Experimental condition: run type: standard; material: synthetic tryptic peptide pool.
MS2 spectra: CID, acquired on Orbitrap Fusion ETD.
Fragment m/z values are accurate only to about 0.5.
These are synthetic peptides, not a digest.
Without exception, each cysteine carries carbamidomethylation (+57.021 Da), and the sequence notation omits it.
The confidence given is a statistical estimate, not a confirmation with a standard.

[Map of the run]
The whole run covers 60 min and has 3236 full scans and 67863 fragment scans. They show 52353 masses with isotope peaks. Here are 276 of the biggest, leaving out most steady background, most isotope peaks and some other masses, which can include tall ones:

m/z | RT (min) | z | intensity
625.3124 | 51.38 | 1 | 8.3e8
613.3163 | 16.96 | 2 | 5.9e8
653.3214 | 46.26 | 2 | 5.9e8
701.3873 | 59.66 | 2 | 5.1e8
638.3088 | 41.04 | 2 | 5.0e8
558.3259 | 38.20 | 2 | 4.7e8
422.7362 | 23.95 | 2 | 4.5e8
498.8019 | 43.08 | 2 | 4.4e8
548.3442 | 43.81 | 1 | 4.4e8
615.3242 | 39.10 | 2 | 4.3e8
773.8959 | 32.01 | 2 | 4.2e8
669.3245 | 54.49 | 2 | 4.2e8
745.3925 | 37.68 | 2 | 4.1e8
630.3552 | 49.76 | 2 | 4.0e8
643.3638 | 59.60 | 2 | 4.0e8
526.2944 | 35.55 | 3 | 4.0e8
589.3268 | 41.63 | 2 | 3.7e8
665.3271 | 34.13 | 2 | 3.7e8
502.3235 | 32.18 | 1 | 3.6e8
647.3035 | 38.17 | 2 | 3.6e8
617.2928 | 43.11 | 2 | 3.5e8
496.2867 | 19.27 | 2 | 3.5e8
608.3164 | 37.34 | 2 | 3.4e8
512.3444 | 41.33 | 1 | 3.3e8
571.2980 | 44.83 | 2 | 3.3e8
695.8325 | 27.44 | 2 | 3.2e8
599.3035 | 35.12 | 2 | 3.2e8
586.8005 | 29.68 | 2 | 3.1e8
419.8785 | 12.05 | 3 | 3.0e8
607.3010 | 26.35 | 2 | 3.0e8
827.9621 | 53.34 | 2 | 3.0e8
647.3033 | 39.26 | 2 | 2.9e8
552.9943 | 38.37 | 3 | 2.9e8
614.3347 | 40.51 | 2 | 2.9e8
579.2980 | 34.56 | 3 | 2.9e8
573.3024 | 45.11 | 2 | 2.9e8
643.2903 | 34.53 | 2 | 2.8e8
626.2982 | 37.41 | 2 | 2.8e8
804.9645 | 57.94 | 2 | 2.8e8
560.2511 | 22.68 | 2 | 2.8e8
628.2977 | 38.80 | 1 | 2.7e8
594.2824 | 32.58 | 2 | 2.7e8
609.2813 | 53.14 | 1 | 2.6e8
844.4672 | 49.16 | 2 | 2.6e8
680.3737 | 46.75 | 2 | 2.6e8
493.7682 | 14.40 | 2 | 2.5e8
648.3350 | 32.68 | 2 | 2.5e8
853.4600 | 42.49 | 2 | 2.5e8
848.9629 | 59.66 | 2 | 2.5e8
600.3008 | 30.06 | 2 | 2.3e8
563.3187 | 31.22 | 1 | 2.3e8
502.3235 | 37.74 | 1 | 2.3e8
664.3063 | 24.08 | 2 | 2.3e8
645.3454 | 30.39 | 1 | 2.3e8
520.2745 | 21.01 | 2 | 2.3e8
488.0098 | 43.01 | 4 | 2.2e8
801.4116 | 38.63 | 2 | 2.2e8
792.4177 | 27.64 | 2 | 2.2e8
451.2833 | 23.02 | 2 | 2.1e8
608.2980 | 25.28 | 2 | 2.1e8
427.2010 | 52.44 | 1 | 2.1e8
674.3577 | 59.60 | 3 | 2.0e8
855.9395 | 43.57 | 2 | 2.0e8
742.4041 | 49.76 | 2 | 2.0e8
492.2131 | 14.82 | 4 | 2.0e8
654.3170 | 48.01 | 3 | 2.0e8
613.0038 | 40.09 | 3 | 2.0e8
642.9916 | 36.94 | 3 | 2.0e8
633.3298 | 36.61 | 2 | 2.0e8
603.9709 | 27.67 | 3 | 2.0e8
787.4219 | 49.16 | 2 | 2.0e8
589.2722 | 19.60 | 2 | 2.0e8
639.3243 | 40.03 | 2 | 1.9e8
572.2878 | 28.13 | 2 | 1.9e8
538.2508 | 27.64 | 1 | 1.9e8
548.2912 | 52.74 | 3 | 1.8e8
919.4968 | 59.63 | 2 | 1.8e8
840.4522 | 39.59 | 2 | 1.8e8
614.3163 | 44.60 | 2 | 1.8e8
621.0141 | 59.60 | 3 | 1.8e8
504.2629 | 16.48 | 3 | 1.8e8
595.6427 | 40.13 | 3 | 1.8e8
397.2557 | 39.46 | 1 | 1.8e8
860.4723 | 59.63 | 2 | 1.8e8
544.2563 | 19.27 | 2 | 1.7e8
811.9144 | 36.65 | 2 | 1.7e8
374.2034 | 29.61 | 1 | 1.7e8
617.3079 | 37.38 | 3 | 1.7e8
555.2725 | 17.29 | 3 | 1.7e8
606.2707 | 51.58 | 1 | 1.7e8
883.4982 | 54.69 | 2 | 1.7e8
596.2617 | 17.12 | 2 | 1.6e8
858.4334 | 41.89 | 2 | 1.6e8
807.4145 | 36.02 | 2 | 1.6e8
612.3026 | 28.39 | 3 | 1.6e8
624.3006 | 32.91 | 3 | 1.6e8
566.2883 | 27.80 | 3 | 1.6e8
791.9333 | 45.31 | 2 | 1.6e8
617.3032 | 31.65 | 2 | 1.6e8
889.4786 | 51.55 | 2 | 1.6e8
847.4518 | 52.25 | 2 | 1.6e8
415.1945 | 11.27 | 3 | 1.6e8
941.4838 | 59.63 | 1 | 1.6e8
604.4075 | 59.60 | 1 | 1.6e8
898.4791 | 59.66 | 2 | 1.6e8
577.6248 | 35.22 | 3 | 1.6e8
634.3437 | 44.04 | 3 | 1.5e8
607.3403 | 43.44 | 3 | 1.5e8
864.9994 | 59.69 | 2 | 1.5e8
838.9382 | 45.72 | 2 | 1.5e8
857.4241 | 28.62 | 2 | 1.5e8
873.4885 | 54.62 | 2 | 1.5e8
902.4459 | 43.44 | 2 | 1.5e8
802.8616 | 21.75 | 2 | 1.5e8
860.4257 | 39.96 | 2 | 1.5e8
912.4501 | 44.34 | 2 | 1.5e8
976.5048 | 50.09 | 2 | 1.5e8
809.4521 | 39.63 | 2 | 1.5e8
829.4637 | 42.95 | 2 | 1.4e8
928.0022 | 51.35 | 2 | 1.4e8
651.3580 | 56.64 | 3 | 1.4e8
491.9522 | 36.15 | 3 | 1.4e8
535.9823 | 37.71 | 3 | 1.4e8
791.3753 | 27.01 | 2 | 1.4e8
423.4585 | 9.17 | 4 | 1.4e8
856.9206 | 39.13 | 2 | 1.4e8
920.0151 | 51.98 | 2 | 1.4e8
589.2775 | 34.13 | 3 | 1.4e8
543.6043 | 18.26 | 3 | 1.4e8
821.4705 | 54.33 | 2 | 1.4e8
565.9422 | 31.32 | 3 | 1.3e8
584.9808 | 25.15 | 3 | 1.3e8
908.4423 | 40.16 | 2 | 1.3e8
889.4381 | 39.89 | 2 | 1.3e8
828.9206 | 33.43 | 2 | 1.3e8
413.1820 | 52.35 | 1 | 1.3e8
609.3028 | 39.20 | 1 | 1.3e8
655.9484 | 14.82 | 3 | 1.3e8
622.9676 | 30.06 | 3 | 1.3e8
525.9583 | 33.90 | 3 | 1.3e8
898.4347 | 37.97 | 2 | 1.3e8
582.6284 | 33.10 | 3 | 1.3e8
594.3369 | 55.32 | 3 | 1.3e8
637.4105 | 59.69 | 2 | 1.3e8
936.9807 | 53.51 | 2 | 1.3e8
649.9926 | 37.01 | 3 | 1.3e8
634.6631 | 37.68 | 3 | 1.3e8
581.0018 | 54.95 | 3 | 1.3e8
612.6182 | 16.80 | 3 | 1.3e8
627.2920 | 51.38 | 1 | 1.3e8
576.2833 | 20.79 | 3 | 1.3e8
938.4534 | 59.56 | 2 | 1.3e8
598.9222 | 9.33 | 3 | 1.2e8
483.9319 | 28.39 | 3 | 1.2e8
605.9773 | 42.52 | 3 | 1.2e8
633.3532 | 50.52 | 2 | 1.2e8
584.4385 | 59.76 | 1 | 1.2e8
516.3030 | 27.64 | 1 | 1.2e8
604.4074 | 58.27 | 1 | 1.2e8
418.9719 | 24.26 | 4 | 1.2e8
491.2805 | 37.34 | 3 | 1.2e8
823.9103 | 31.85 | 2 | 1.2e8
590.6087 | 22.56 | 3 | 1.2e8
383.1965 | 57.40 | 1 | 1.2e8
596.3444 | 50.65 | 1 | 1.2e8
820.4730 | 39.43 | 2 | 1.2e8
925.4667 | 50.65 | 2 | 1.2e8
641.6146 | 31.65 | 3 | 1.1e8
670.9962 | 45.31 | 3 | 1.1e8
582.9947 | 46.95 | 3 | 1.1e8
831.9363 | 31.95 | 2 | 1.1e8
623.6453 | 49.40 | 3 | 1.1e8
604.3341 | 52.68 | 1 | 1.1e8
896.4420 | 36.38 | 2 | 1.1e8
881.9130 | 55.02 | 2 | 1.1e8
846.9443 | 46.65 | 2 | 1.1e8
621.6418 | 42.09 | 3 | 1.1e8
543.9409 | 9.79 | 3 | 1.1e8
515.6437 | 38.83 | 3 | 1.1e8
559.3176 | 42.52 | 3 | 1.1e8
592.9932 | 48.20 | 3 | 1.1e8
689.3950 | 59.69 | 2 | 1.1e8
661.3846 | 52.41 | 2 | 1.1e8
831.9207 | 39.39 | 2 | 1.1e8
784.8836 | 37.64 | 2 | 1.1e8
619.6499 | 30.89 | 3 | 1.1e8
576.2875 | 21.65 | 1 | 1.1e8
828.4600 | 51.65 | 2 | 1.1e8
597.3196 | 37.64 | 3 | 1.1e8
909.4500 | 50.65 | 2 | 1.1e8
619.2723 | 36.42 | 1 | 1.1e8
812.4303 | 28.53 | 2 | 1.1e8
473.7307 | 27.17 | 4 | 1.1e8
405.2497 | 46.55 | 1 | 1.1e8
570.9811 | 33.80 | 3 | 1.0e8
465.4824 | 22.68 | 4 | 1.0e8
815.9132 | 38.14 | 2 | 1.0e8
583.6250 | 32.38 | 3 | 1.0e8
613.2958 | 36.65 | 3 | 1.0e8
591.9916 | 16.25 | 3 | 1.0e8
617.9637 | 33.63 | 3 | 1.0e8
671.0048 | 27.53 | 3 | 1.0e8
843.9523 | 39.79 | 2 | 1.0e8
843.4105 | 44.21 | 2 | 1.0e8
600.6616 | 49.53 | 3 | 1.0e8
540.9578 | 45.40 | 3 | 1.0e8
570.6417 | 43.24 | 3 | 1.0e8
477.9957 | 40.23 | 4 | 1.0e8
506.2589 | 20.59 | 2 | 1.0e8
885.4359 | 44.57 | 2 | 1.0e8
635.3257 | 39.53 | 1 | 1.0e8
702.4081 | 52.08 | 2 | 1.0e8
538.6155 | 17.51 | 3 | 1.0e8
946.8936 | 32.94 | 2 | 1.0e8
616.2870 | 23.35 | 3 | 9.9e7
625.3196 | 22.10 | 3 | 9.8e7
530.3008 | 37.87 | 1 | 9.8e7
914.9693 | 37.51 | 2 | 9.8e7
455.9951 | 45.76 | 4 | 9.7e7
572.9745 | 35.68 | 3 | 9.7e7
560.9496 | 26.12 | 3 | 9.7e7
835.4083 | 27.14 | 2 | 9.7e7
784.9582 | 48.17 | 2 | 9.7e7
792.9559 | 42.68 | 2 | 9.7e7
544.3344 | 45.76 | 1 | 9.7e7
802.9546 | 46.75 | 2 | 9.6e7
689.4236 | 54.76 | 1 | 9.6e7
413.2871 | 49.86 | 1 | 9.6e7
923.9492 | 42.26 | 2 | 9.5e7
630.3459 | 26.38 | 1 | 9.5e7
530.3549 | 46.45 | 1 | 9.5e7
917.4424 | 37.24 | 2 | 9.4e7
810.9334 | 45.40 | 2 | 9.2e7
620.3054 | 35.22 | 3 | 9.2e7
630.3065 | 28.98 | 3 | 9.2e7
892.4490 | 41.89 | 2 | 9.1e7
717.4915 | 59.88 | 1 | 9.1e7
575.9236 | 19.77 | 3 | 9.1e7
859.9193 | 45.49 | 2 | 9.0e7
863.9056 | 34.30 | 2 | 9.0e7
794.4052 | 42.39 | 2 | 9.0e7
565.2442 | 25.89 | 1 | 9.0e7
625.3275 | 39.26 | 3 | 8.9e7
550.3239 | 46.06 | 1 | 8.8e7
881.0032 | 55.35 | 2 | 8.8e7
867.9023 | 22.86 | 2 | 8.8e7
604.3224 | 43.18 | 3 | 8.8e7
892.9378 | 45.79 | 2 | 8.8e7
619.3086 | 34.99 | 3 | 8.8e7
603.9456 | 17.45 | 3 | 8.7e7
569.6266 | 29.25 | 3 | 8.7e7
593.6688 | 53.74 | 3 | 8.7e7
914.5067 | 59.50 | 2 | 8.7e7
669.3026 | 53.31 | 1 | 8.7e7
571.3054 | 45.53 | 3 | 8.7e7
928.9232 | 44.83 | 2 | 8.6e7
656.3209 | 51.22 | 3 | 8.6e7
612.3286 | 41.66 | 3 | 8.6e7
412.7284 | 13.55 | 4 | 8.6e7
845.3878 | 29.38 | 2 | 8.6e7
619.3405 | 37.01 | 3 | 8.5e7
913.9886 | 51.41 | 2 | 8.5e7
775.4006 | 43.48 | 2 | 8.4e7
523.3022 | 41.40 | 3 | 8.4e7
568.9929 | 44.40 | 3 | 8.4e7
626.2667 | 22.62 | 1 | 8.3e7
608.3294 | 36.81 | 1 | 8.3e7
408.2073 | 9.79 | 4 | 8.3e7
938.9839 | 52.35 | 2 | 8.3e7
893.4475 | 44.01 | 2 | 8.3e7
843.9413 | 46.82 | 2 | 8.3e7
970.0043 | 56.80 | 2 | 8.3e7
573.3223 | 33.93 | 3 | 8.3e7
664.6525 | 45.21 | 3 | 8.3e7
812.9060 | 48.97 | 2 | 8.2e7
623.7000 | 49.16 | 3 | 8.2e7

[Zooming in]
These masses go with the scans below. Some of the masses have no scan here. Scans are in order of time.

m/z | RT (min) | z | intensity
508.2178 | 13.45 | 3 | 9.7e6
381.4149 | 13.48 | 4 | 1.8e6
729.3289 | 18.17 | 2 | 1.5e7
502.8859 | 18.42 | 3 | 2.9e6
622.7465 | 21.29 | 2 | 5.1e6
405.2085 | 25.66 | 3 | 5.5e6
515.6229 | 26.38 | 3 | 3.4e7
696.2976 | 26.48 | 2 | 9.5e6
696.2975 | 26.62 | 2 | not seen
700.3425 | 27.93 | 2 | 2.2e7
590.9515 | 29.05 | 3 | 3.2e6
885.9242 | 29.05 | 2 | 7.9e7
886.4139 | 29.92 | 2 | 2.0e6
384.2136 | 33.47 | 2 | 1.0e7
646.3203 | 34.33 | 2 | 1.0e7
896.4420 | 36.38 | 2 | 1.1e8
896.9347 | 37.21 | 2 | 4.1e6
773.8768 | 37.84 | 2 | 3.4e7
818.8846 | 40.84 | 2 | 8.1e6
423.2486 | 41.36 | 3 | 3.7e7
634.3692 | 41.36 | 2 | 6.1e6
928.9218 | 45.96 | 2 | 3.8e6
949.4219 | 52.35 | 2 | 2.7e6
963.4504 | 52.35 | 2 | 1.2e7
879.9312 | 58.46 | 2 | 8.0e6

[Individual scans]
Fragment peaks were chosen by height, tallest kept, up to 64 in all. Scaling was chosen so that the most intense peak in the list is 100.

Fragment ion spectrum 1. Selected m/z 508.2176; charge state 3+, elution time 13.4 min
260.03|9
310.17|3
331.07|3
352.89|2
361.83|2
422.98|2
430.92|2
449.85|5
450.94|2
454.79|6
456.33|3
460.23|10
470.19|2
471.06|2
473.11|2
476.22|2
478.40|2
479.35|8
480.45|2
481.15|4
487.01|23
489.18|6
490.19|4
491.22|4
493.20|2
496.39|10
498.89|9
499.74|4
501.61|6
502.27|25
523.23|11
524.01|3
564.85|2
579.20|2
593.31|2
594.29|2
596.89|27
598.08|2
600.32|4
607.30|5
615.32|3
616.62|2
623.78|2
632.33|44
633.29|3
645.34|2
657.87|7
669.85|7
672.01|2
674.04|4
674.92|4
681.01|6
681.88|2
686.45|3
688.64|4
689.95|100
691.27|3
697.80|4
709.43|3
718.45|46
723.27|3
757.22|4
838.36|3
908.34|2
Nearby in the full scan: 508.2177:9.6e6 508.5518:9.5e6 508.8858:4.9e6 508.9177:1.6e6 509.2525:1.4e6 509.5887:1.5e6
Assignments: 689.95 is y11(2+), 718.45 is y12(2+), 632.33 is y10(2+), 596.89 is y9(2+), 502.27 is precursor-H2O(3+), 523.23 is y8(2+), 460.23 is b5-H2O or y11(3+), 260.03 is b3, 607.30 is b11(2+), 615.32 is b6, 331.07 is b4, 310.17 is y2, 594.29 is y4, 908.34 is y7
Peptide matches:
#1 SGDAFHGEQM[Oxidation]HYK - firm

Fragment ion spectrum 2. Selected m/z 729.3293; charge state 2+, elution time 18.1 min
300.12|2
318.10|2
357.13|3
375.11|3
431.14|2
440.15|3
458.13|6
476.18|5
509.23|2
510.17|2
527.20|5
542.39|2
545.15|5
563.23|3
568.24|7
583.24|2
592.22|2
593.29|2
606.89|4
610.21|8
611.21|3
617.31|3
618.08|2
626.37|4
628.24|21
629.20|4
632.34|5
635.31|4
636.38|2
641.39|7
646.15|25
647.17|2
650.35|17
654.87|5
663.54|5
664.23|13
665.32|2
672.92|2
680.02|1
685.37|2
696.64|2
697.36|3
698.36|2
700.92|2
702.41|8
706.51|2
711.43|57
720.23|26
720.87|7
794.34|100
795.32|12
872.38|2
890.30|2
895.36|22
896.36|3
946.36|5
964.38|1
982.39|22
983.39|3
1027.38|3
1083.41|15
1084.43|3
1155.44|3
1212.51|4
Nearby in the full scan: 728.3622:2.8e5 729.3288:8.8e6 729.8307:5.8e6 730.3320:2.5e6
Assignments: 794.34 is y8, 720.23 is precursor-H2O(2+), 646.15 is b7-H2O, 982.39 is y10, 895.36 is y9, 650.35 is y13(2+), 1083.41 is y11, 664.23 is b7, 795.32 is y8+i, 568.24 is y6, 458.13 is b5-H2O, 476.18 is b5, 545.15 is b6-H2O, 1155.44 is b11, 697.36 is y7, 896.36 is y9+i, 563.23 is b6, 983.39 is y10+i, 1027.38 is b10, 1084.43 is y11+i, 375.11 is b4, 357.13 is b4-H2O, 890.30 is b9, 431.14 is y5, 647.17 is b7-H2O+i, 665.32 is b7+i, 698.36 is y7+i, 964.38 is y10-H2O
Peptide matches:
#1 SASETSTPEHQGGGL - firm

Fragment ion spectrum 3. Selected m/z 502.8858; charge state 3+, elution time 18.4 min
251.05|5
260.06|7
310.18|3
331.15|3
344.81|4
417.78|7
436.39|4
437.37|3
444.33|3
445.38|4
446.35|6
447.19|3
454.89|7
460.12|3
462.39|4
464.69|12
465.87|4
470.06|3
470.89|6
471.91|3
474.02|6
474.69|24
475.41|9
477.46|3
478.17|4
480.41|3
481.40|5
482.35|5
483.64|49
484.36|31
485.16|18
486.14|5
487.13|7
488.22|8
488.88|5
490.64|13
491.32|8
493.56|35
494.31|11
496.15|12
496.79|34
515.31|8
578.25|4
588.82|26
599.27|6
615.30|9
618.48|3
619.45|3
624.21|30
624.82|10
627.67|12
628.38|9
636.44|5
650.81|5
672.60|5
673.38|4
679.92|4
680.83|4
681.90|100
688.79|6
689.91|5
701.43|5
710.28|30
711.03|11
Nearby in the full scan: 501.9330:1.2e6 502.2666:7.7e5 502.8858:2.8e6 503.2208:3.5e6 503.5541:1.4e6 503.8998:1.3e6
Against scan 1, this peptide measures about 16.00 Da lighter. The peaks in common include scan 1's b3, b4, b6 and y2. Shifted by that mass, divided by the ion's charge: scan 1's y4 to 578.25, y8(2+) to 515.31, y9(2+) to 588.82, y10(2+) to 624.21, y11(2+) to 681.90.
Assignments: 681.90 is y11(2+), 496.79 is precursor-H2O(3+), 710.28 is y12(2+), 624.21 is y10(2+), 588.82 is y9(2+), 615.30 is b6, 515.31 is y8(2+), 260.06 is b3, 578.25 is y4, 478.17 is b5, 310.18 is y2, 331.15 is b4
Peptide matches:
#1 SGDAFHGEQMHYK - firm

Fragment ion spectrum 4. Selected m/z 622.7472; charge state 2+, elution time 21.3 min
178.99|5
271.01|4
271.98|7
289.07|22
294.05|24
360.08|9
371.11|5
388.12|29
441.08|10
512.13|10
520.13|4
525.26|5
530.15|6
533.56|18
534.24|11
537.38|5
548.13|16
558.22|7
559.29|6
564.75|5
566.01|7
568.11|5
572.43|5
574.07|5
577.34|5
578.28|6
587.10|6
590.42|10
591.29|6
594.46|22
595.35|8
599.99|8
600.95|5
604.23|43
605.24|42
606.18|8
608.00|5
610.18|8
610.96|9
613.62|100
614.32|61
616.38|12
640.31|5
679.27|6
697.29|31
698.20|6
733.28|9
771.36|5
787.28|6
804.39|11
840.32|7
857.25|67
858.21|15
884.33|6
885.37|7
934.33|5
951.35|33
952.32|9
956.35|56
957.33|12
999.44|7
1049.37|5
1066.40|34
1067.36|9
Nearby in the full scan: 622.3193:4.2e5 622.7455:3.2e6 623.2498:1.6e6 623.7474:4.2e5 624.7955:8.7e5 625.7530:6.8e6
Assignments: 613.62 is precursor-H2O(2+), 857.25 is y7, 956.35 is y8, 1066.40 is b9, 951.35 is b8, 697.29 is y6, 388.12 is b3, 294.05 is y2, 289.07 is b2, 548.13 is b4, 858.21 is y7+i, 957.33 is y8+i, 804.39 is b7, 441.08 is y3, 512.13 is y4, 733.28 is b6, 360.08 is a3, 952.32 is b8+i, 271.98 is b2-NH3, 840.32 is y7-NH3, 587.10 is b5-H2O, 698.20 is y6+i, 787.28 is b7-NH3, 679.27 is y6-H2O, 530.15 is b4-H2O, 934.33 is b8-NH3, 178.99 is y1, 371.11 is b3-NH3, 1049.37 is b9-NH3, 640.31 is y5, 271.01 is b2-H2O, 520.13 is a4
Peptide matches:
#1 CQVCGKAFDC - firm

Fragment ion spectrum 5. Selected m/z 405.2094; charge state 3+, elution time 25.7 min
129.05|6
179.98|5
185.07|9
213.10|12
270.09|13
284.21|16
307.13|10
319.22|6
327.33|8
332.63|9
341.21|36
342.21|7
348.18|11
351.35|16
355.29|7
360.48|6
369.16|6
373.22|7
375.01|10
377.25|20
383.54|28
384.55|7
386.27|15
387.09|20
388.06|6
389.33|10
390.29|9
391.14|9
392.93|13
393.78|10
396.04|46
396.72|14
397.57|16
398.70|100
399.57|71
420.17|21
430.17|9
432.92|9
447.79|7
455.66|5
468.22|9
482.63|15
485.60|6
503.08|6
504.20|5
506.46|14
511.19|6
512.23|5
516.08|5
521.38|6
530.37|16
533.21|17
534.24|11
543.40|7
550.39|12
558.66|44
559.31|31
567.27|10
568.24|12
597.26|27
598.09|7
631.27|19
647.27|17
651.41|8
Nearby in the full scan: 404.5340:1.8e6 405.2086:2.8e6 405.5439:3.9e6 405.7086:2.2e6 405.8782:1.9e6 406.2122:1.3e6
Assignments: 558.66 is y9(2+), 341.21 is b6(2+), 420.17 is y3, 533.21 is y4, 647.27 is y5, 530.37 is y8(2+), 397.57 is b7(2+), 284.21 is b5(2+) or b3-H2O, 392.93 is y6(2+), 307.13 is y2, 567.27 is b5, 430.17 is b4, 129.05 is y1-H2O
Peptide matches:
#1 PGFQHNLLCK - firm

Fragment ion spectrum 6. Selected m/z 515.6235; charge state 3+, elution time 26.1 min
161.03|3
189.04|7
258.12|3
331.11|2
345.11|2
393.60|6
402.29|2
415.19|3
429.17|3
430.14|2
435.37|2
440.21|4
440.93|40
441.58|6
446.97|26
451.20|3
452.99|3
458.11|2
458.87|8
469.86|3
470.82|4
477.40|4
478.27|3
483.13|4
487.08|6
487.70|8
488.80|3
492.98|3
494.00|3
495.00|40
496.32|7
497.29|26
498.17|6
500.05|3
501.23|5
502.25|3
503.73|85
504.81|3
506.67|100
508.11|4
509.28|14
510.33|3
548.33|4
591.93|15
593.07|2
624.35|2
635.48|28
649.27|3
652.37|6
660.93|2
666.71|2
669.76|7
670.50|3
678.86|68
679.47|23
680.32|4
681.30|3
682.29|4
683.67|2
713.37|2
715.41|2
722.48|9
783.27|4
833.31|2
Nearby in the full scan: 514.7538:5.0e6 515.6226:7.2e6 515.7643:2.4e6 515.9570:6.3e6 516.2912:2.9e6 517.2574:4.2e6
Assignments: none made
Peptide matches: unidentified

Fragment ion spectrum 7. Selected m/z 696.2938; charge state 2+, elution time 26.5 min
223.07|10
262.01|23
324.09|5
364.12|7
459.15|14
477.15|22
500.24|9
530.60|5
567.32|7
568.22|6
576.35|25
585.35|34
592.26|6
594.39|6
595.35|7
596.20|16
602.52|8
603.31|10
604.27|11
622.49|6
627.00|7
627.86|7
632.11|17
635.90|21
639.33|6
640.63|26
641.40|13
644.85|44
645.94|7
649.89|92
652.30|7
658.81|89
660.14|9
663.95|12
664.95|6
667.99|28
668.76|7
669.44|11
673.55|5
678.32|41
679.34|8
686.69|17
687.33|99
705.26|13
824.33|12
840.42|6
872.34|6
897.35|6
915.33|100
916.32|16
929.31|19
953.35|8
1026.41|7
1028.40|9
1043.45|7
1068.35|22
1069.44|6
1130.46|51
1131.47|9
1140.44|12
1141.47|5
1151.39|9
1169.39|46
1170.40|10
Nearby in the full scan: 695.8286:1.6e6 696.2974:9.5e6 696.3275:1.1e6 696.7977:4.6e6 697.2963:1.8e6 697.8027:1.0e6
Assignments: 915.33 is y8, 687.33 is precursor-H2O(2+), 658.81 is b11(2+), 1130.46 is y10, 1169.39 is b10, 585.35 is b10(2+), 262.01 is b2, 477.15 is b4, 1068.35 is b9, 916.32 is y8+i, 459.15 is b4-H2O, 705.26 is y6, 824.33 is b7, 223.07 is y2, 1170.40 is b10+i, 1151.39 is b10-H2O, 1131.47 is y10+i, 953.35 is b8, 1026.41 is y9-NH3, 1043.45 is y9, 1069.44 is b9+i, 897.35 is y8-H2O, 324.09 is y3
Peptide matches:
#1 TCSQPLHEDTFG - good

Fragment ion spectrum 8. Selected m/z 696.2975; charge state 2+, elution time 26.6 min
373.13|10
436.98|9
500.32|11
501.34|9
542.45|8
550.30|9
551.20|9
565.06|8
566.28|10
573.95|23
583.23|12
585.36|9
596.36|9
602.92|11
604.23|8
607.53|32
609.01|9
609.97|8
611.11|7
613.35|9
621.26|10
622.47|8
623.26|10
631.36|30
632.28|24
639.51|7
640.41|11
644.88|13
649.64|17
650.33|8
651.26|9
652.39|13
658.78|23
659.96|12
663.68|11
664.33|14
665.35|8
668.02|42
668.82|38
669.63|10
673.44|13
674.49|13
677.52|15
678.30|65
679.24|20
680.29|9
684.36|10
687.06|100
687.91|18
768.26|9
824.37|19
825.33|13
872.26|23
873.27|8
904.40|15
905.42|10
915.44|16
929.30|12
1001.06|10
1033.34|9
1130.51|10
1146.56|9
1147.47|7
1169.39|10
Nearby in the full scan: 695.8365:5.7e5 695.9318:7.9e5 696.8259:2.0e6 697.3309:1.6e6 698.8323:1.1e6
Same precursor as scan 7 and at about the same time. The peaks in common include scan 7's b7, b10, y8 and y10.
Assignments: 687.06 is precursor-H2O(2+), 573.95 is b5, 824.37 is b7, 915.44 is y8, 1169.39 is b10, 1130.51 is y10
Peptide matches:
#1 TCSQPLHEDTFG - firm

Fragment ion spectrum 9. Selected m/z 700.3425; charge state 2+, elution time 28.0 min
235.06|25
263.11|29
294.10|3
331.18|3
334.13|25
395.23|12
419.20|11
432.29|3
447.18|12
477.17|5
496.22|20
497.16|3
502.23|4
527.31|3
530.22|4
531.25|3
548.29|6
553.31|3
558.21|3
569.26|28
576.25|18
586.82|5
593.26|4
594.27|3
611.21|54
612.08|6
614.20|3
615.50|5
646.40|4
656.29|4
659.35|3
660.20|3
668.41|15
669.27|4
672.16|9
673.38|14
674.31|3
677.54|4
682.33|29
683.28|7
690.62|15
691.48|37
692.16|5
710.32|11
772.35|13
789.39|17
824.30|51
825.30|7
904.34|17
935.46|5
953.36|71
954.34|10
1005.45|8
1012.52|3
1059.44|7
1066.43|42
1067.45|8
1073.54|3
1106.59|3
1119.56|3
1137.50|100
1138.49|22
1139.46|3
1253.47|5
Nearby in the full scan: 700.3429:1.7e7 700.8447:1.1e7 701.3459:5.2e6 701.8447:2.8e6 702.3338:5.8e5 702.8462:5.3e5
Assignments: 1137.50 is y10, 953.36 is y8, 611.21 is y5, 824.30 is y7, 1066.43 is y9, 691.48 is precursor-H2O(2+), 263.11 is b2, 569.26 is y10(2+), 235.06 is a2, 334.13 is b3, 1138.49 is y10+i, 496.22 is y4, 576.25 is b5, 789.39 is b7, 904.34 is b8, 772.35 is b7-NH3, 447.18 is b4, 395.23 is y3, 710.32 is y6, 419.20 is a4, 954.34 is y8+i, 1067.45 is y9+i, 1005.45 is b9, 825.30 is y7+i, 612.08 is y5+i, 548.29 is a5, 935.46 is y8-H2O, 1253.47 is b11, 477.17 is y8(2+), 593.26 is y5-H2O, 497.16 is y4+i, 294.10 is y2, 558.21 is b5-H2O, 1119.56 is y10-H2O, 1106.59 is b10
Peptide matches:
#1 YVALENVDTTM[Oxidation]K - firm

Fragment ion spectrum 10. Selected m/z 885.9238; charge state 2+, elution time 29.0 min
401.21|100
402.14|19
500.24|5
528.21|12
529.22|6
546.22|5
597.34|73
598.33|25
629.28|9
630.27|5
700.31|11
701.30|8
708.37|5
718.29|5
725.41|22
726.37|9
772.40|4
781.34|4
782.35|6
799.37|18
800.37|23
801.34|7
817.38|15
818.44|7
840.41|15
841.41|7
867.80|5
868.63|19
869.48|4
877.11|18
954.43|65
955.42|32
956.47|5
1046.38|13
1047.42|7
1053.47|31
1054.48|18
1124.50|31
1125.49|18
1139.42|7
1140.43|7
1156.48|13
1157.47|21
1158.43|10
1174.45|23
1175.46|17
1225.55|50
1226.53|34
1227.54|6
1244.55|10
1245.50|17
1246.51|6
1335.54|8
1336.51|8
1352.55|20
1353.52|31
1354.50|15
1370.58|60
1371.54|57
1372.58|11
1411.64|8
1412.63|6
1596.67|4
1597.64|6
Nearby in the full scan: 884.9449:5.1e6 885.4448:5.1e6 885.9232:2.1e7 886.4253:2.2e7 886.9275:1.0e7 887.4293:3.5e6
Assignments: 401.21 is y3, 597.34 is y5, 954.43 is y8, 1370.58 is b13, 1371.54 is b13+i, 1225.55 is y11, 1226.53 is y11+i, 955.42 is y8+i, 1053.47 is y9, 1353.52 is b13-NH3, 1124.50 is y10, 598.33 is y5+i, 1174.45 is b11, 800.37 is b8-NH3, 725.41 is y6, 1157.47 is b11-NH3, 1352.55 is b13-H2O, 402.14 is y3+i, 1125.49 is y10+i, 799.37 is b8-H2O, 877.11 is precursor-H2O(2+), 1054.48 is y9+i, 1175.46 is b11+i, 1354.50 is b13-NH3+i, 817.38 is b8, 840.41 is y7, 1156.48 is b11-H2O, 1046.38 is b10, 528.21 is b5-H2O, 700.31 is b7-H2O, 1158.43 is b11-NH3+i, 726.37 is y6+i, 629.28 is b6-H2O, 1411.64 is y12, 818.44 is b8+i, 801.34 is b8-NH3+i, 1047.42 is b10+i, 841.41 is y7+i, 1412.63 is y12+i, 708.37 is y6-NH3, 546.22 is b5, 718.29 is b7, 500.24 is y4, 1596.67 is b15
Peptide matches:
#1 GSNTWTAVNDQPVPER - firm

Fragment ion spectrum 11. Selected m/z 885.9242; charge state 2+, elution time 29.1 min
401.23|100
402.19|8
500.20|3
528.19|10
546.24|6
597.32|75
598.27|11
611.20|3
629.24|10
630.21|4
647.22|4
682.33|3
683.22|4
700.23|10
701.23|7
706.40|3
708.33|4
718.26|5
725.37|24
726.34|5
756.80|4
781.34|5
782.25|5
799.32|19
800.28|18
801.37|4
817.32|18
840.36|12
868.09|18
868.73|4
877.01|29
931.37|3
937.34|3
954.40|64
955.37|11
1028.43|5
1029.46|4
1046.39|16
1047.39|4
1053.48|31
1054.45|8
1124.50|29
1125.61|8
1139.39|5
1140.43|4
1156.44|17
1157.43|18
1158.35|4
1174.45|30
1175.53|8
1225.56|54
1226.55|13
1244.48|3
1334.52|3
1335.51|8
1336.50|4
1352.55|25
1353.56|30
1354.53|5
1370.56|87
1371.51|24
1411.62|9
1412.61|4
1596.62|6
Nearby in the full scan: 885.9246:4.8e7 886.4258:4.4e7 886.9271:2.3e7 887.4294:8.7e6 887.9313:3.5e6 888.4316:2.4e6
Same precursor as scan 10 and at about the same time. Shared peaks include scan 10's y5, y6, y7, y8, y9, y10, y11 and y12.
Assignments: 401.23 is y3, 1370.56 is b13, 597.32 is y5, 954.40 is y8, 1225.56 is y11, 1053.48 is y9, 1174.45 is b11, 1353.56 is b13-NH3, 1124.50 is y10, 877.01 is precursor-H2O(2+), 1352.55 is b13-H2O, 1371.51 is b13+i, 725.37 is y6, 799.32 is b8-H2O, 817.32 is b8, 1157.43 is b11-NH3, 1156.44 is b11-H2O, 1046.39 is b10, 1226.55 is y11+i, 840.36 is y7, 955.37 is y8+i, 598.27 is y5+i, 528.19 is b5-H2O, 629.24 is b6-H2O, 700.23 is b7-H2O, 1411.62 is y12, 402.19 is y3+i, 1175.53 is b11+i, 1054.45 is y9+i, 1125.61 is y10+i, 1596.62 is b15, 546.24 is b5, 718.26 is b7, 1354.53 is b13-NH3+i, 1028.43 is b10-H2O, 726.34 is y6+i, 1412.61 is y12+i, 708.33 is y6-NH3, 1158.35 is b11-NH3+i, 647.22 is b6, 1047.39 is b10+i, 756.80 is y13(2+), 931.37 is b9, 937.34 is y8-NH3, 706.40 is y12(2+), 500.20 is y4
Peptide matches:
#1 GSNTWTAVNDQPVPER - firm

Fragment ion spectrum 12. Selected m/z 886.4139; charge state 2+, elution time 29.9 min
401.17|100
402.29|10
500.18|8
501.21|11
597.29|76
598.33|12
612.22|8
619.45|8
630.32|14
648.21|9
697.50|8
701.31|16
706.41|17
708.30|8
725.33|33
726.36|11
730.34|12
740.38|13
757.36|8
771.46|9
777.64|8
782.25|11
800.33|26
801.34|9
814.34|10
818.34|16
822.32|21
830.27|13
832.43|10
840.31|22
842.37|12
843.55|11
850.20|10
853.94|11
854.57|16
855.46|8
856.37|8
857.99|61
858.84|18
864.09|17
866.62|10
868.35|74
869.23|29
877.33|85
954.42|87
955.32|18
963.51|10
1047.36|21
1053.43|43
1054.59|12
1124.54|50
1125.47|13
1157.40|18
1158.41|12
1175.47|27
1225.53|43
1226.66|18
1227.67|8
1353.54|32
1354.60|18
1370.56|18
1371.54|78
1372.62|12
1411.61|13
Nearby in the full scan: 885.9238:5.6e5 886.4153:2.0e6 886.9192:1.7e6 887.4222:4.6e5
Against scan 11, the neutral mass is about 0.98 Da heavier. Shared peaks include scan 11's y6, y7, y8, y9, y10, y11, y12 and y12(2+).
Assignments: 401.17 is y3, 954.42 is y8, 877.33 is precursor-H2O(2+), 1371.54 is b13, 597.29 is y5, 857.99 is y15(2+), 1124.54 is y10, 1225.53 is y11, 1053.43 is y9, 725.33 is y6, 1353.54 is b13-H2O, 1175.47 is b11, 800.33 is b8-H2O, 840.31 is y7, 822.32 is y7-H2O, 1047.36 is b10, 1226.66 is y11+i, 955.32 is y8+i, 1157.40 is b11-H2O, 1354.60 is b13-H2O+i, 706.41 is y12(2+), 818.34 is b8, 701.31 is b7-H2O, 1411.61 is y12, 1125.47 is y10+i, 1372.62 is b13+i, 1054.59 is y9+i, 598.33 is y5+i, 726.36 is y6+i, 814.34 is y14(2+), 402.29 is y3+i, 801.34 is b8-H2O+i, 648.21 is b6, 708.30 is y6-NH3, 500.18 is y4, 697.50 is y12-H2O(2+)
Peptide matches:
#1 GSN[Deamidated]TWTAVNDQPVPER - good

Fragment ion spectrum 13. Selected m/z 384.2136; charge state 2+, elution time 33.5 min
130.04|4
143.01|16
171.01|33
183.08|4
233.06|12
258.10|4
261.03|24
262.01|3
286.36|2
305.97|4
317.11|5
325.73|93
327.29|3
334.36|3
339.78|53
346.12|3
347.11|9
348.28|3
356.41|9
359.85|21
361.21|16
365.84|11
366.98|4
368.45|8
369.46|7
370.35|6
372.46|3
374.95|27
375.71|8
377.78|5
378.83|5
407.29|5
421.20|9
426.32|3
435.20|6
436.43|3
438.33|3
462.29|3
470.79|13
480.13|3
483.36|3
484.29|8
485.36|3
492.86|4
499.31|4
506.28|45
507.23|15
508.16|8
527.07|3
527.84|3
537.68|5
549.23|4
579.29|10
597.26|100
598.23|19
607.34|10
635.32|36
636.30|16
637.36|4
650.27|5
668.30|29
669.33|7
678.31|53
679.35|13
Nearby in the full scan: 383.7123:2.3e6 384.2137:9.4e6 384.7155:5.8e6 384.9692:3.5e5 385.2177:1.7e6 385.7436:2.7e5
Assignments: 597.26 is y5, 678.31 is b6, 339.78 is b6(2+), 171.01 is b2, 668.30 is y6, 598.23 is y5+i, 143.01 is y2-H2O or a2, 679.35 is b6+i, 579.29 is a5 or y5-H2O, 607.34 is b5, 421.20 is b4, 347.11 is y3, 669.33 is y6+i
Peptide matches:
#1 VALHWAA - firm

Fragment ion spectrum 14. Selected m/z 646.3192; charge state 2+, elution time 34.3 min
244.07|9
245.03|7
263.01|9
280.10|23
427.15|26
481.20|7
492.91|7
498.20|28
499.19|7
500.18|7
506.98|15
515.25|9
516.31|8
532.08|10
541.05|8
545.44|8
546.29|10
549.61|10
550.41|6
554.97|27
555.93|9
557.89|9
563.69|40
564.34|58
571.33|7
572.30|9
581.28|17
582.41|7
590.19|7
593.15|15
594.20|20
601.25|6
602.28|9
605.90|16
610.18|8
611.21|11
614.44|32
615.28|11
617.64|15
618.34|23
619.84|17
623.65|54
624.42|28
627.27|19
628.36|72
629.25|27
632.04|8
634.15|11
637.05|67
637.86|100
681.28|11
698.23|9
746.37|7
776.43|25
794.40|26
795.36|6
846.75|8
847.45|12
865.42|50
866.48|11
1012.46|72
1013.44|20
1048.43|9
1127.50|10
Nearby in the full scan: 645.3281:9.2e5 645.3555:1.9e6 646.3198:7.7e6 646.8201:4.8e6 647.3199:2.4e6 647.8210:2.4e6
Assignments: 1012.46 is b9, 637.05 is precursor-H2O(2+), 865.42 is b8, 563.69 is b10(2+), 498.20 is y4, 427.15 is y3, 794.40 is b7, 776.43 is b7-H2O, 280.10 is y2, 1013.44 is b9+i, 594.20 is b5 or y5-NH3, 847.45 is b8-H2O, 681.28 is b6, 866.48 is b8+i, 611.21 is y5, 698.23 is y6, 1048.43 is y9-NH3, 481.20 is y4-NH3, 499.19 is y4+i, 795.36 is b7+i
Peptide matches:
#1 IIHETSLAM[Oxidation]NF - firm

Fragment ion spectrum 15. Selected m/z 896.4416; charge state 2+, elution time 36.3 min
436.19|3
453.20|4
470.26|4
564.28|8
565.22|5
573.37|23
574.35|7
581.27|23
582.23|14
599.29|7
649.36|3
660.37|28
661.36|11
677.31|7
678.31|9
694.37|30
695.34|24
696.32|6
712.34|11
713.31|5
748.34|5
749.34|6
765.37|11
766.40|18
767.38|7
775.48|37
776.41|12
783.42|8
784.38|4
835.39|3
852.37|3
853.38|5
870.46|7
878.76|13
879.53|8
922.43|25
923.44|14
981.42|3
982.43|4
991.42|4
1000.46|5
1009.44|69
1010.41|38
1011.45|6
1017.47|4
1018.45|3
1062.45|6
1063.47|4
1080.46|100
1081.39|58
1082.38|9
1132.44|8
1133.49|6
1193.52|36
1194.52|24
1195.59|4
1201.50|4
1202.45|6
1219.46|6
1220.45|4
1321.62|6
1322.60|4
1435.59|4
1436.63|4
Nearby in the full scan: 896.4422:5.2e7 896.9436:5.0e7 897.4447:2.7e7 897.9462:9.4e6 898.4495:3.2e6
Assignments: 1080.46 is y10, 1009.44 is y9, 1081.39 is y10+i, 1010.41 is y9+i, 775.48 is y7 or y14(2+), 1193.52 is y11, 694.37 is b6-H2O, 660.37 is y6, 922.43 is y8, 1194.52 is y11+i, 573.37 is y5, 581.27 is b5-H2O, 766.40 is b7-NH3, 923.44 is y8+i, 765.37 is b7-H2O, 712.34 is b6, 783.42 is b7, 1132.44 is b10, 870.46 is b8, 574.35 is y5+i, 599.29 is b5, 767.38 is b7-NH3+i, 1062.45 is y10-H2O, 1133.49 is b10+i, 1202.45 is b11-NH3, 1321.62 is y12, 1219.46 is b11, 853.38 is b8-NH3, 713.31 is b6+i, 1000.46 is b9-NH3, 1220.45 is b11+i, 1017.47 is b9, 1201.50 is b11-H2O, 1435.59 is y13, 1322.60 is y12+i, 991.42 is y9-H2O, 784.38 is b7+i, 453.20 is b4-H2O, 1436.63 is y13+i, 852.37 is b8-H2O, 1018.45 is b9+i
Peptide matches:
#1 ELNNQIASFDSPSLEK - firm

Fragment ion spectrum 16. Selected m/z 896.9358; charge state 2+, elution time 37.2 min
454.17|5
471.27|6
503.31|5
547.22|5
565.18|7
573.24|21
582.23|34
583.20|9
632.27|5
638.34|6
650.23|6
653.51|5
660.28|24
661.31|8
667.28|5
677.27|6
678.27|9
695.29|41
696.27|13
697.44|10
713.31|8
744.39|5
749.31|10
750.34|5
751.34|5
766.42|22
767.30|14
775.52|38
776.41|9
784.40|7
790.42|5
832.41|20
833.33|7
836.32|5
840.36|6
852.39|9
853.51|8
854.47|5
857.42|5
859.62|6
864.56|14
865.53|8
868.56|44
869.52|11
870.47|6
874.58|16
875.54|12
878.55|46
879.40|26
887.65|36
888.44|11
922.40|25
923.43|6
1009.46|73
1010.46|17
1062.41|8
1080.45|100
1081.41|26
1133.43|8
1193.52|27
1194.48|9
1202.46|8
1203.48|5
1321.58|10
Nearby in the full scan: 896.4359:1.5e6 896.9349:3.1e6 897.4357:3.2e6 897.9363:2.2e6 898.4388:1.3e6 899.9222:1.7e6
Relative to scan 15, the neutral mass is about 0.99 Da heavier. Recurring here: scan 15's y5, y6, y8, y9, y10, y11 and y12.
Assignments: 1080.45 is y10, 1009.46 is y9, 695.29 is b6-H2O, 775.52 is y14(2+) or y7, 887.65 is precursor-H2O(2+), 582.23 is b5-H2O, 1193.52 is y11, 1081.41 is y10+i, 922.40 is y8, 660.28 is y6, 766.42 is b7-H2O, 573.24 is y5, 832.41 is y15(2+), 1010.46 is y9+i, 1321.58 is y12, 1194.48 is y11+i, 1202.46 is b11-H2O, 713.31 is b6, 1062.41 is y10-H2O, 1133.43 is b10, 784.40 is b7, 923.43 is y8+i, 454.17 is b4-H2O
Peptide matches:
#1 ELN[Deamidated]NQIASFDSPSLEK - tentative
#2 ELNN[Deamidated]QIASFDSPSLEK - tentative

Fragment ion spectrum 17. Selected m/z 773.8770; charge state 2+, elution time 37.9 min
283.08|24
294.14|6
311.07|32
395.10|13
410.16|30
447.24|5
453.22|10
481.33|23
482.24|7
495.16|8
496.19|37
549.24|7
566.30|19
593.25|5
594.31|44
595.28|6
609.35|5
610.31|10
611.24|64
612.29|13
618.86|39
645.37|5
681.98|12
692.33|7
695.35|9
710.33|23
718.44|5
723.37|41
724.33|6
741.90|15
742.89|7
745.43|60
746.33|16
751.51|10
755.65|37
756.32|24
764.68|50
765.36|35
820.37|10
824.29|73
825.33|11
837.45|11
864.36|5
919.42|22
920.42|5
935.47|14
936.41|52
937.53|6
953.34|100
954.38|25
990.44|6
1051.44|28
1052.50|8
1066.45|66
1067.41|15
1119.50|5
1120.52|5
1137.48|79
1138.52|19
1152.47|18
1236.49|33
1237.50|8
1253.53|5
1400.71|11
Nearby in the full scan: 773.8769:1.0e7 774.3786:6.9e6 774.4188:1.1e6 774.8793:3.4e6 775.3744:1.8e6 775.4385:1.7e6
Against scan 9, the neutral mass is about 147.07 Da heavier. The peaks in common include scan 9's y3, y4, y5, y6, y7, y8, y9 and y10. Moved by the same mass: scan 9's b2 to 410.16 (b3 here), b3 to 481.33 (b4 here), b4 to 594.31 (b5 here), b5 to 723.37 (b6 here), b7 to 936.41 (b8 here).
Assignments: 953.34 is y8, 1137.48 is y10, 824.29 is y7, 1066.45 is y9, 611.24 is y5, 936.41 is b8, 764.68 is precursor-H2O(2+), 594.31 is b5, 723.37 is b6, 618.86 is y11(2+), 496.19 is y4, 1236.49 is y11, 311.07 is b2, 410.16 is b3, 1051.44 is b9, 954.38 is y8+i, 283.08 is a2, 710.33 is y6, 481.33 is b4, 919.42 is b8-NH3, 1138.52 is y10+i, 566.30 is a5, 1152.47 is b10, 1067.41 is y9+i, 612.29 is y5+i, 395.10 is y3, 825.33 is y7+i, 837.45 is b7, 1400.71 is b12, 820.37 is b7-NH3, 453.22 is a4, 695.35 is a6, 1237.50 is y11+i, 1052.50 is b9+i, 482.24 is b4+i, 692.33 is y6-H2O, 724.33 is b6+i, 937.53 is b8+i, 595.28 is b5+i, 294.14 is y2, 1120.52 is y10-NH3, 593.25 is y5-H2O, 1119.50 is y10-H2O, 920.42 is b8-NH3+i, 1253.53 is b11
Peptide matches:
#1 FYVALENVDTTM[Oxidation]K - firm

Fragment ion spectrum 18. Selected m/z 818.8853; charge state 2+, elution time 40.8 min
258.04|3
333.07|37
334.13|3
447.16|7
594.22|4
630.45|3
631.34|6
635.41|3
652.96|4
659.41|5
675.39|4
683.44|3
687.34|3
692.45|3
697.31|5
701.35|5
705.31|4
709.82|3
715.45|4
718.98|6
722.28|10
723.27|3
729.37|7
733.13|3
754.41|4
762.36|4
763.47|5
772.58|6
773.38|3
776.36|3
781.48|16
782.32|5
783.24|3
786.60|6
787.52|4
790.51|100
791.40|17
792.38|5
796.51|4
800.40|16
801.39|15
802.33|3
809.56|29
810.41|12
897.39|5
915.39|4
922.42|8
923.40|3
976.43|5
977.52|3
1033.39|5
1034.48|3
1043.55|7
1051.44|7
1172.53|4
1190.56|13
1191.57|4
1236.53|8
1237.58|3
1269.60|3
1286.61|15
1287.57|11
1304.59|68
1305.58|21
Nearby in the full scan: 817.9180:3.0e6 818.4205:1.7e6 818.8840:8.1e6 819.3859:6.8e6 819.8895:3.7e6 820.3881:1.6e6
Assignments: 1304.59 is b12, 333.07 is y3, 1305.58 is b12+i, 800.40 is a8, 781.48 is b14(2+), 1286.61 is b12-H2O, 1190.56 is b11, 722.28 is y6, 1236.53 is y11, 922.42 is y8, 1051.44 is y9, 1043.55 is b10, 447.16 is y4, 897.39 is b9-H2O, 697.31 is b7-H2O, 1033.39 is y9-H2O, 915.39 is b9, 594.22 is y5, 754.41 is y14(2+), 675.39 is y12(2+), 1172.53 is b11-H2O, 705.31 is y6-NH3, 1191.57 is b11+i, 1237.58 is y11+i, 687.34 is a7, 923.40 is y8+i, 723.27 is y6+i
Peptide matches:
#1 EASIGQELSKFNPCG - firm

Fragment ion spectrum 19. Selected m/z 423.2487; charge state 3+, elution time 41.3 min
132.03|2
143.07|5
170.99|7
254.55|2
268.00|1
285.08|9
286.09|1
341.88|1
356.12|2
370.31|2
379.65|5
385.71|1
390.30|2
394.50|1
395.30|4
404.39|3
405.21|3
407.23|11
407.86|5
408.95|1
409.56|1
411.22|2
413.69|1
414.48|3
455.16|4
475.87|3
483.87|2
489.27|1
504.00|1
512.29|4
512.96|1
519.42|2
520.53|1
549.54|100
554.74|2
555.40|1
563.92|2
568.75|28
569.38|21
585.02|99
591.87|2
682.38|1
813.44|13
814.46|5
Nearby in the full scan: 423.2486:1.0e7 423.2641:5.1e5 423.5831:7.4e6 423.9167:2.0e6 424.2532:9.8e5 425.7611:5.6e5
Assignments: 549.54 is y9(2+), 585.02 is y10(2+), 568.75 is b10(2+), 813.44 is y7, 407.23 is y7(2+), 170.99 is b2, 814.46 is y7+i, 143.07 is a2, 455.16 is b4, 512.29 is b9(2+), 475.87 is y8(2+)
Peptide matches:
#1 VAFHPARPFLL - firm

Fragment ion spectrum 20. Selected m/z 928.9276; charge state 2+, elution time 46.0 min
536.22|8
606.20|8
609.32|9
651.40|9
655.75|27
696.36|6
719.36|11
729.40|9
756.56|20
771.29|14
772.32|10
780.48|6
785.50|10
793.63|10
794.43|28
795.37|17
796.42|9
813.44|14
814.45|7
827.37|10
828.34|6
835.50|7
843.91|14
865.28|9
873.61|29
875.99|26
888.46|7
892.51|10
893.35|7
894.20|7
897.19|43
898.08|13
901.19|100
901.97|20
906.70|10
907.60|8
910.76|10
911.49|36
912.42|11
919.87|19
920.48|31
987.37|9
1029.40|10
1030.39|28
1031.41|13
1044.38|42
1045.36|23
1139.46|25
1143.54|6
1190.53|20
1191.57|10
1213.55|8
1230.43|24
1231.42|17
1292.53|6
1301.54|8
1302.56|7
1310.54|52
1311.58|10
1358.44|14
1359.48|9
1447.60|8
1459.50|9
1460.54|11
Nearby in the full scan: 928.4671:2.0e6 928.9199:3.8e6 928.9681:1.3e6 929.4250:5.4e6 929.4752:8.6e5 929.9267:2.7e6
Assignments: 1044.38 is y8, 1030.39 is b10, 794.43 is y13(2+), 1230.43 is y9, 1045.36 is y8+i, 919.87 is precursor-H2O(2+), 1231.42 is y9+i, 813.44 is b8, 843.91 is y14(2+), 1358.44 is y11, 1031.41 is b10+i, 827.37 is y6, 1359.48 is y11+i, 987.37 is y7, 609.32 is b7-H2O, 651.40 is y10(2+), 1459.50 is y12, 1301.54 is y10, 1302.56 is y10+i, 814.45 is b8+i, 828.34 is y6+i, 1292.53 is b12
Peptide matches:
#1 GLVQTGAWGCFDEFNR - firm

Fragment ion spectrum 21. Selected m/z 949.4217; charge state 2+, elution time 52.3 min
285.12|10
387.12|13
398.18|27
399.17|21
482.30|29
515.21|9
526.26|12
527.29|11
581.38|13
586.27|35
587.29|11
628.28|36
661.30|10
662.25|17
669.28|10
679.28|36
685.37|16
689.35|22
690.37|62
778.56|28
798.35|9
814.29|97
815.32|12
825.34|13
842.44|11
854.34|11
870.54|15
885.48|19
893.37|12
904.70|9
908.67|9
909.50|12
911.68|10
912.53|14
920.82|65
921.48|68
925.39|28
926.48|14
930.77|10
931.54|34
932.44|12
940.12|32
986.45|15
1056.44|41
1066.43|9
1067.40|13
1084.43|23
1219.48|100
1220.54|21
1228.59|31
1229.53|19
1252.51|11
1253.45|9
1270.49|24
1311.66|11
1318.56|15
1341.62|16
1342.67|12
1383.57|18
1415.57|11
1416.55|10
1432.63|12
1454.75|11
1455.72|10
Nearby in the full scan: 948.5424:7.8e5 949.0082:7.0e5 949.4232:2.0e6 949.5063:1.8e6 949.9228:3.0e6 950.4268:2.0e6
Assignments: 1219.48 is y9, 814.29 is y6, 1056.44 is y8, 679.28 is b6, 628.28 is y5, 940.12 is precursor-H2O(2+), 925.39 is y7-H2O, 1270.49 is b10, 1084.43 is b9, 1220.54 is y9+i, 1383.57 is b11, 662.25 is b6-NH3, 1318.56 is y10, 870.54 is y13(2+), 926.48 is y7-H2O+i, 387.12 is y3, 1067.40 is b9-NH3, 825.34 is b7-NH3 or b13(2+), 1432.63 is y11, 815.32 is y6+i, 842.44 is b7, 1415.57 is y11-NH3, 1252.51 is b10-H2O, 1416.55 is y11-NH3+i, 661.30 is b6-H2O, 515.21 is y4, 1066.43 is b9-H2O
Peptide matches:
#1 ASFCNVYLEWIQHCA - firm

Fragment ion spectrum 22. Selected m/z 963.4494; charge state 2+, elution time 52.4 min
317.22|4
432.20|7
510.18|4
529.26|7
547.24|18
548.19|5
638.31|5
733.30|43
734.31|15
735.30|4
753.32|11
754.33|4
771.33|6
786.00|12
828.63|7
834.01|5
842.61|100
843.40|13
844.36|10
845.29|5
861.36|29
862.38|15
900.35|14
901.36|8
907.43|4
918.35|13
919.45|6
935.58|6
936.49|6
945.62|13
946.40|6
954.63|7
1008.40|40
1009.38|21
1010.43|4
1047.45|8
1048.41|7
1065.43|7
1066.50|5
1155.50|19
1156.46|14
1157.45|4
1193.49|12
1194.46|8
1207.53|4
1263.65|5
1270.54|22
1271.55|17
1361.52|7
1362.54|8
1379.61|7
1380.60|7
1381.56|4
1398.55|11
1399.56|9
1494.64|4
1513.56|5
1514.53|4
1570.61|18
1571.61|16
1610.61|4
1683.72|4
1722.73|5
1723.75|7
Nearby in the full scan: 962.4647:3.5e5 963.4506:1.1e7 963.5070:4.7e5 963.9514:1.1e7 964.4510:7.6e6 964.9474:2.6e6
Assignments: 842.61 is y14(2+), 733.30 is y6, 1008.40 is y8, 861.36 is y7, 1270.54 is y10, 1009.38 is y8+i, 1155.50 is y9, 547.24 is y5, 1570.61 is y13, 1271.55 is y10+i, 1571.61 is y13+i, 734.31 is y6+i, 862.38 is y7+i, 900.35 is b8-H2O, 1156.46 is y9+i, 918.35 is b8, 786.00 is y13(2+), 1193.49 is b10, 1398.55 is y11, 753.32 is b7-H2O, 1399.56 is y11+i, 1362.54 is b11-NH3, 1047.45 is b9-H2O, 1194.46 is b10+i, 1361.52 is b11-H2O, 954.63 is precursor-H2O(2+), 1065.43 is b9, 529.26 is y5-H2O, 1380.60 is y11-H2O, 432.20 is y4, 1379.61 is b11, 1723.75 is b14+i, 919.45 is b8+i, 771.33 is b7, 1722.73 is b14, 1513.56 is y12, 548.19 is y5+i, 1066.50 is b9+i, 638.31 is b6-H2O, 1494.64 is b12, 1514.53 is y12+i, 510.18 is b5-H2O, 317.22 is y3, 1683.72 is y14
Peptide matches:
#1 EILGDQDFFQWDDLGK - firm

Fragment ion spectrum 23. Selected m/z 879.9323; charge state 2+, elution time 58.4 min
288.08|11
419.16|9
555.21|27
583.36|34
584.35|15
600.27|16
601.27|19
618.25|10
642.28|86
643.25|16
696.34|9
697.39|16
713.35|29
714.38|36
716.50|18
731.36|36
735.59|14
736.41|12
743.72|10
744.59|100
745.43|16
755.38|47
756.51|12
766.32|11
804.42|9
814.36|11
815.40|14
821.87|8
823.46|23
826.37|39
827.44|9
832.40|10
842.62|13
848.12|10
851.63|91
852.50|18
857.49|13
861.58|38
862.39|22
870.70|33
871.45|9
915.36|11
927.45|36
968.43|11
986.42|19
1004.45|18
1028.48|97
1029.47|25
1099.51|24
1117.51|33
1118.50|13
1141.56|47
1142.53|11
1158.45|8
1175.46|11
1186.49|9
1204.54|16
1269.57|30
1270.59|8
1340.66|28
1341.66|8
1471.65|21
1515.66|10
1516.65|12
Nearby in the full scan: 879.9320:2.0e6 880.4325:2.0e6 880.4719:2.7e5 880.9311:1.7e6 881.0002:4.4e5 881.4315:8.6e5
Assignments: 1028.48 is y9, 642.28 is y5, 1141.56 is y10, 755.38 is y6, 826.37 is y7, 714.38 is b6-NH3, 927.45 is y8, 731.36 is b6, 870.70 is precursor-H2O(2+), 1117.51 is b10, 1269.57 is y11, 713.35 is b6-H2O, 1340.66 is y12, 555.21 is y4, 1029.47 is y9+i, 1099.51 is b10-H2O, 1471.65 is y13, 601.27 is b5-NH3, 986.42 is b9-H2O, 1004.45 is b9, 643.25 is y5+i, 600.27 is b5-H2O, 1204.54 is b11, 815.40 is b7-NH3, 1118.50 is b10+i, 756.51 is y6+i, 915.36 is b8-H2O, 288.08 is b2, 814.36 is b7-H2O, 1142.53 is y10+i, 832.40 is b7, 618.25 is b5, 827.44 is y7+i, 419.16 is b3, 1186.49 is b11-H2O, 804.42 is a7, 1270.59 is y11+i, 1341.66 is y12+i
Peptide matches:
#1 TWMAQITTAISCFTK - firm

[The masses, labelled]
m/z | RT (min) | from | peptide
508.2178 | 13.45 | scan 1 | SGDAFHGEQM[Oxidation]HYK
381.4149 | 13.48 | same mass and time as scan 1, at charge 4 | SGDAFHGEQM[Oxidation]HYK
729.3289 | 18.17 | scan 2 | SASETSTPEHQGGGL
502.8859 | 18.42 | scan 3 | SGDAFHGEQMHYK
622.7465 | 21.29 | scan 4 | CQVCGKAFDC
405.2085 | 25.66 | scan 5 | PGFQHNLLCK
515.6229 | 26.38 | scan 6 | unknown
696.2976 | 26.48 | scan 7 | TCSQPLHEDTFG
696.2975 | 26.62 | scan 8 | TCSQPLHEDTFG
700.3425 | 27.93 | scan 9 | YVALENVDTTM[Oxidation]K
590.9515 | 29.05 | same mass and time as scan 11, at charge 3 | GSNTWTAVNDQPVPER
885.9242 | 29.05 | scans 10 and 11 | GSNTWTAVNDQPVPER
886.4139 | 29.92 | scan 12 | GSN[Deamidated]TWTAVNDQPVPER
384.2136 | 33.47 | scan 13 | VALHWAA
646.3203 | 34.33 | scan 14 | IIHETSLAM[Oxidation]NF
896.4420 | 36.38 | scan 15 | ELNNQIASFDSPSLEK
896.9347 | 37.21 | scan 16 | ELN[Deamidated]NQIASFDSPSLEK (site uncertain)
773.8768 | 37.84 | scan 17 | FYVALENVDTTM[Oxidation]K
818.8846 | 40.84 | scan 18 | EASIGQELSKFNPCG
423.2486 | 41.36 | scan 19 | VAFHPARPFLL
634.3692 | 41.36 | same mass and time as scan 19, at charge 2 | VAFHPARPFLL
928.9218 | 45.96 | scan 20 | GLVQTGAWGCFDEFNR
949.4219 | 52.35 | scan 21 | ASFCNVYLEWIQHCA
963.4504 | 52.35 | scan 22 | EILGDQDFFQWDDLGK
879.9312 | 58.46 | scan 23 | TWMAQITTAISCFTK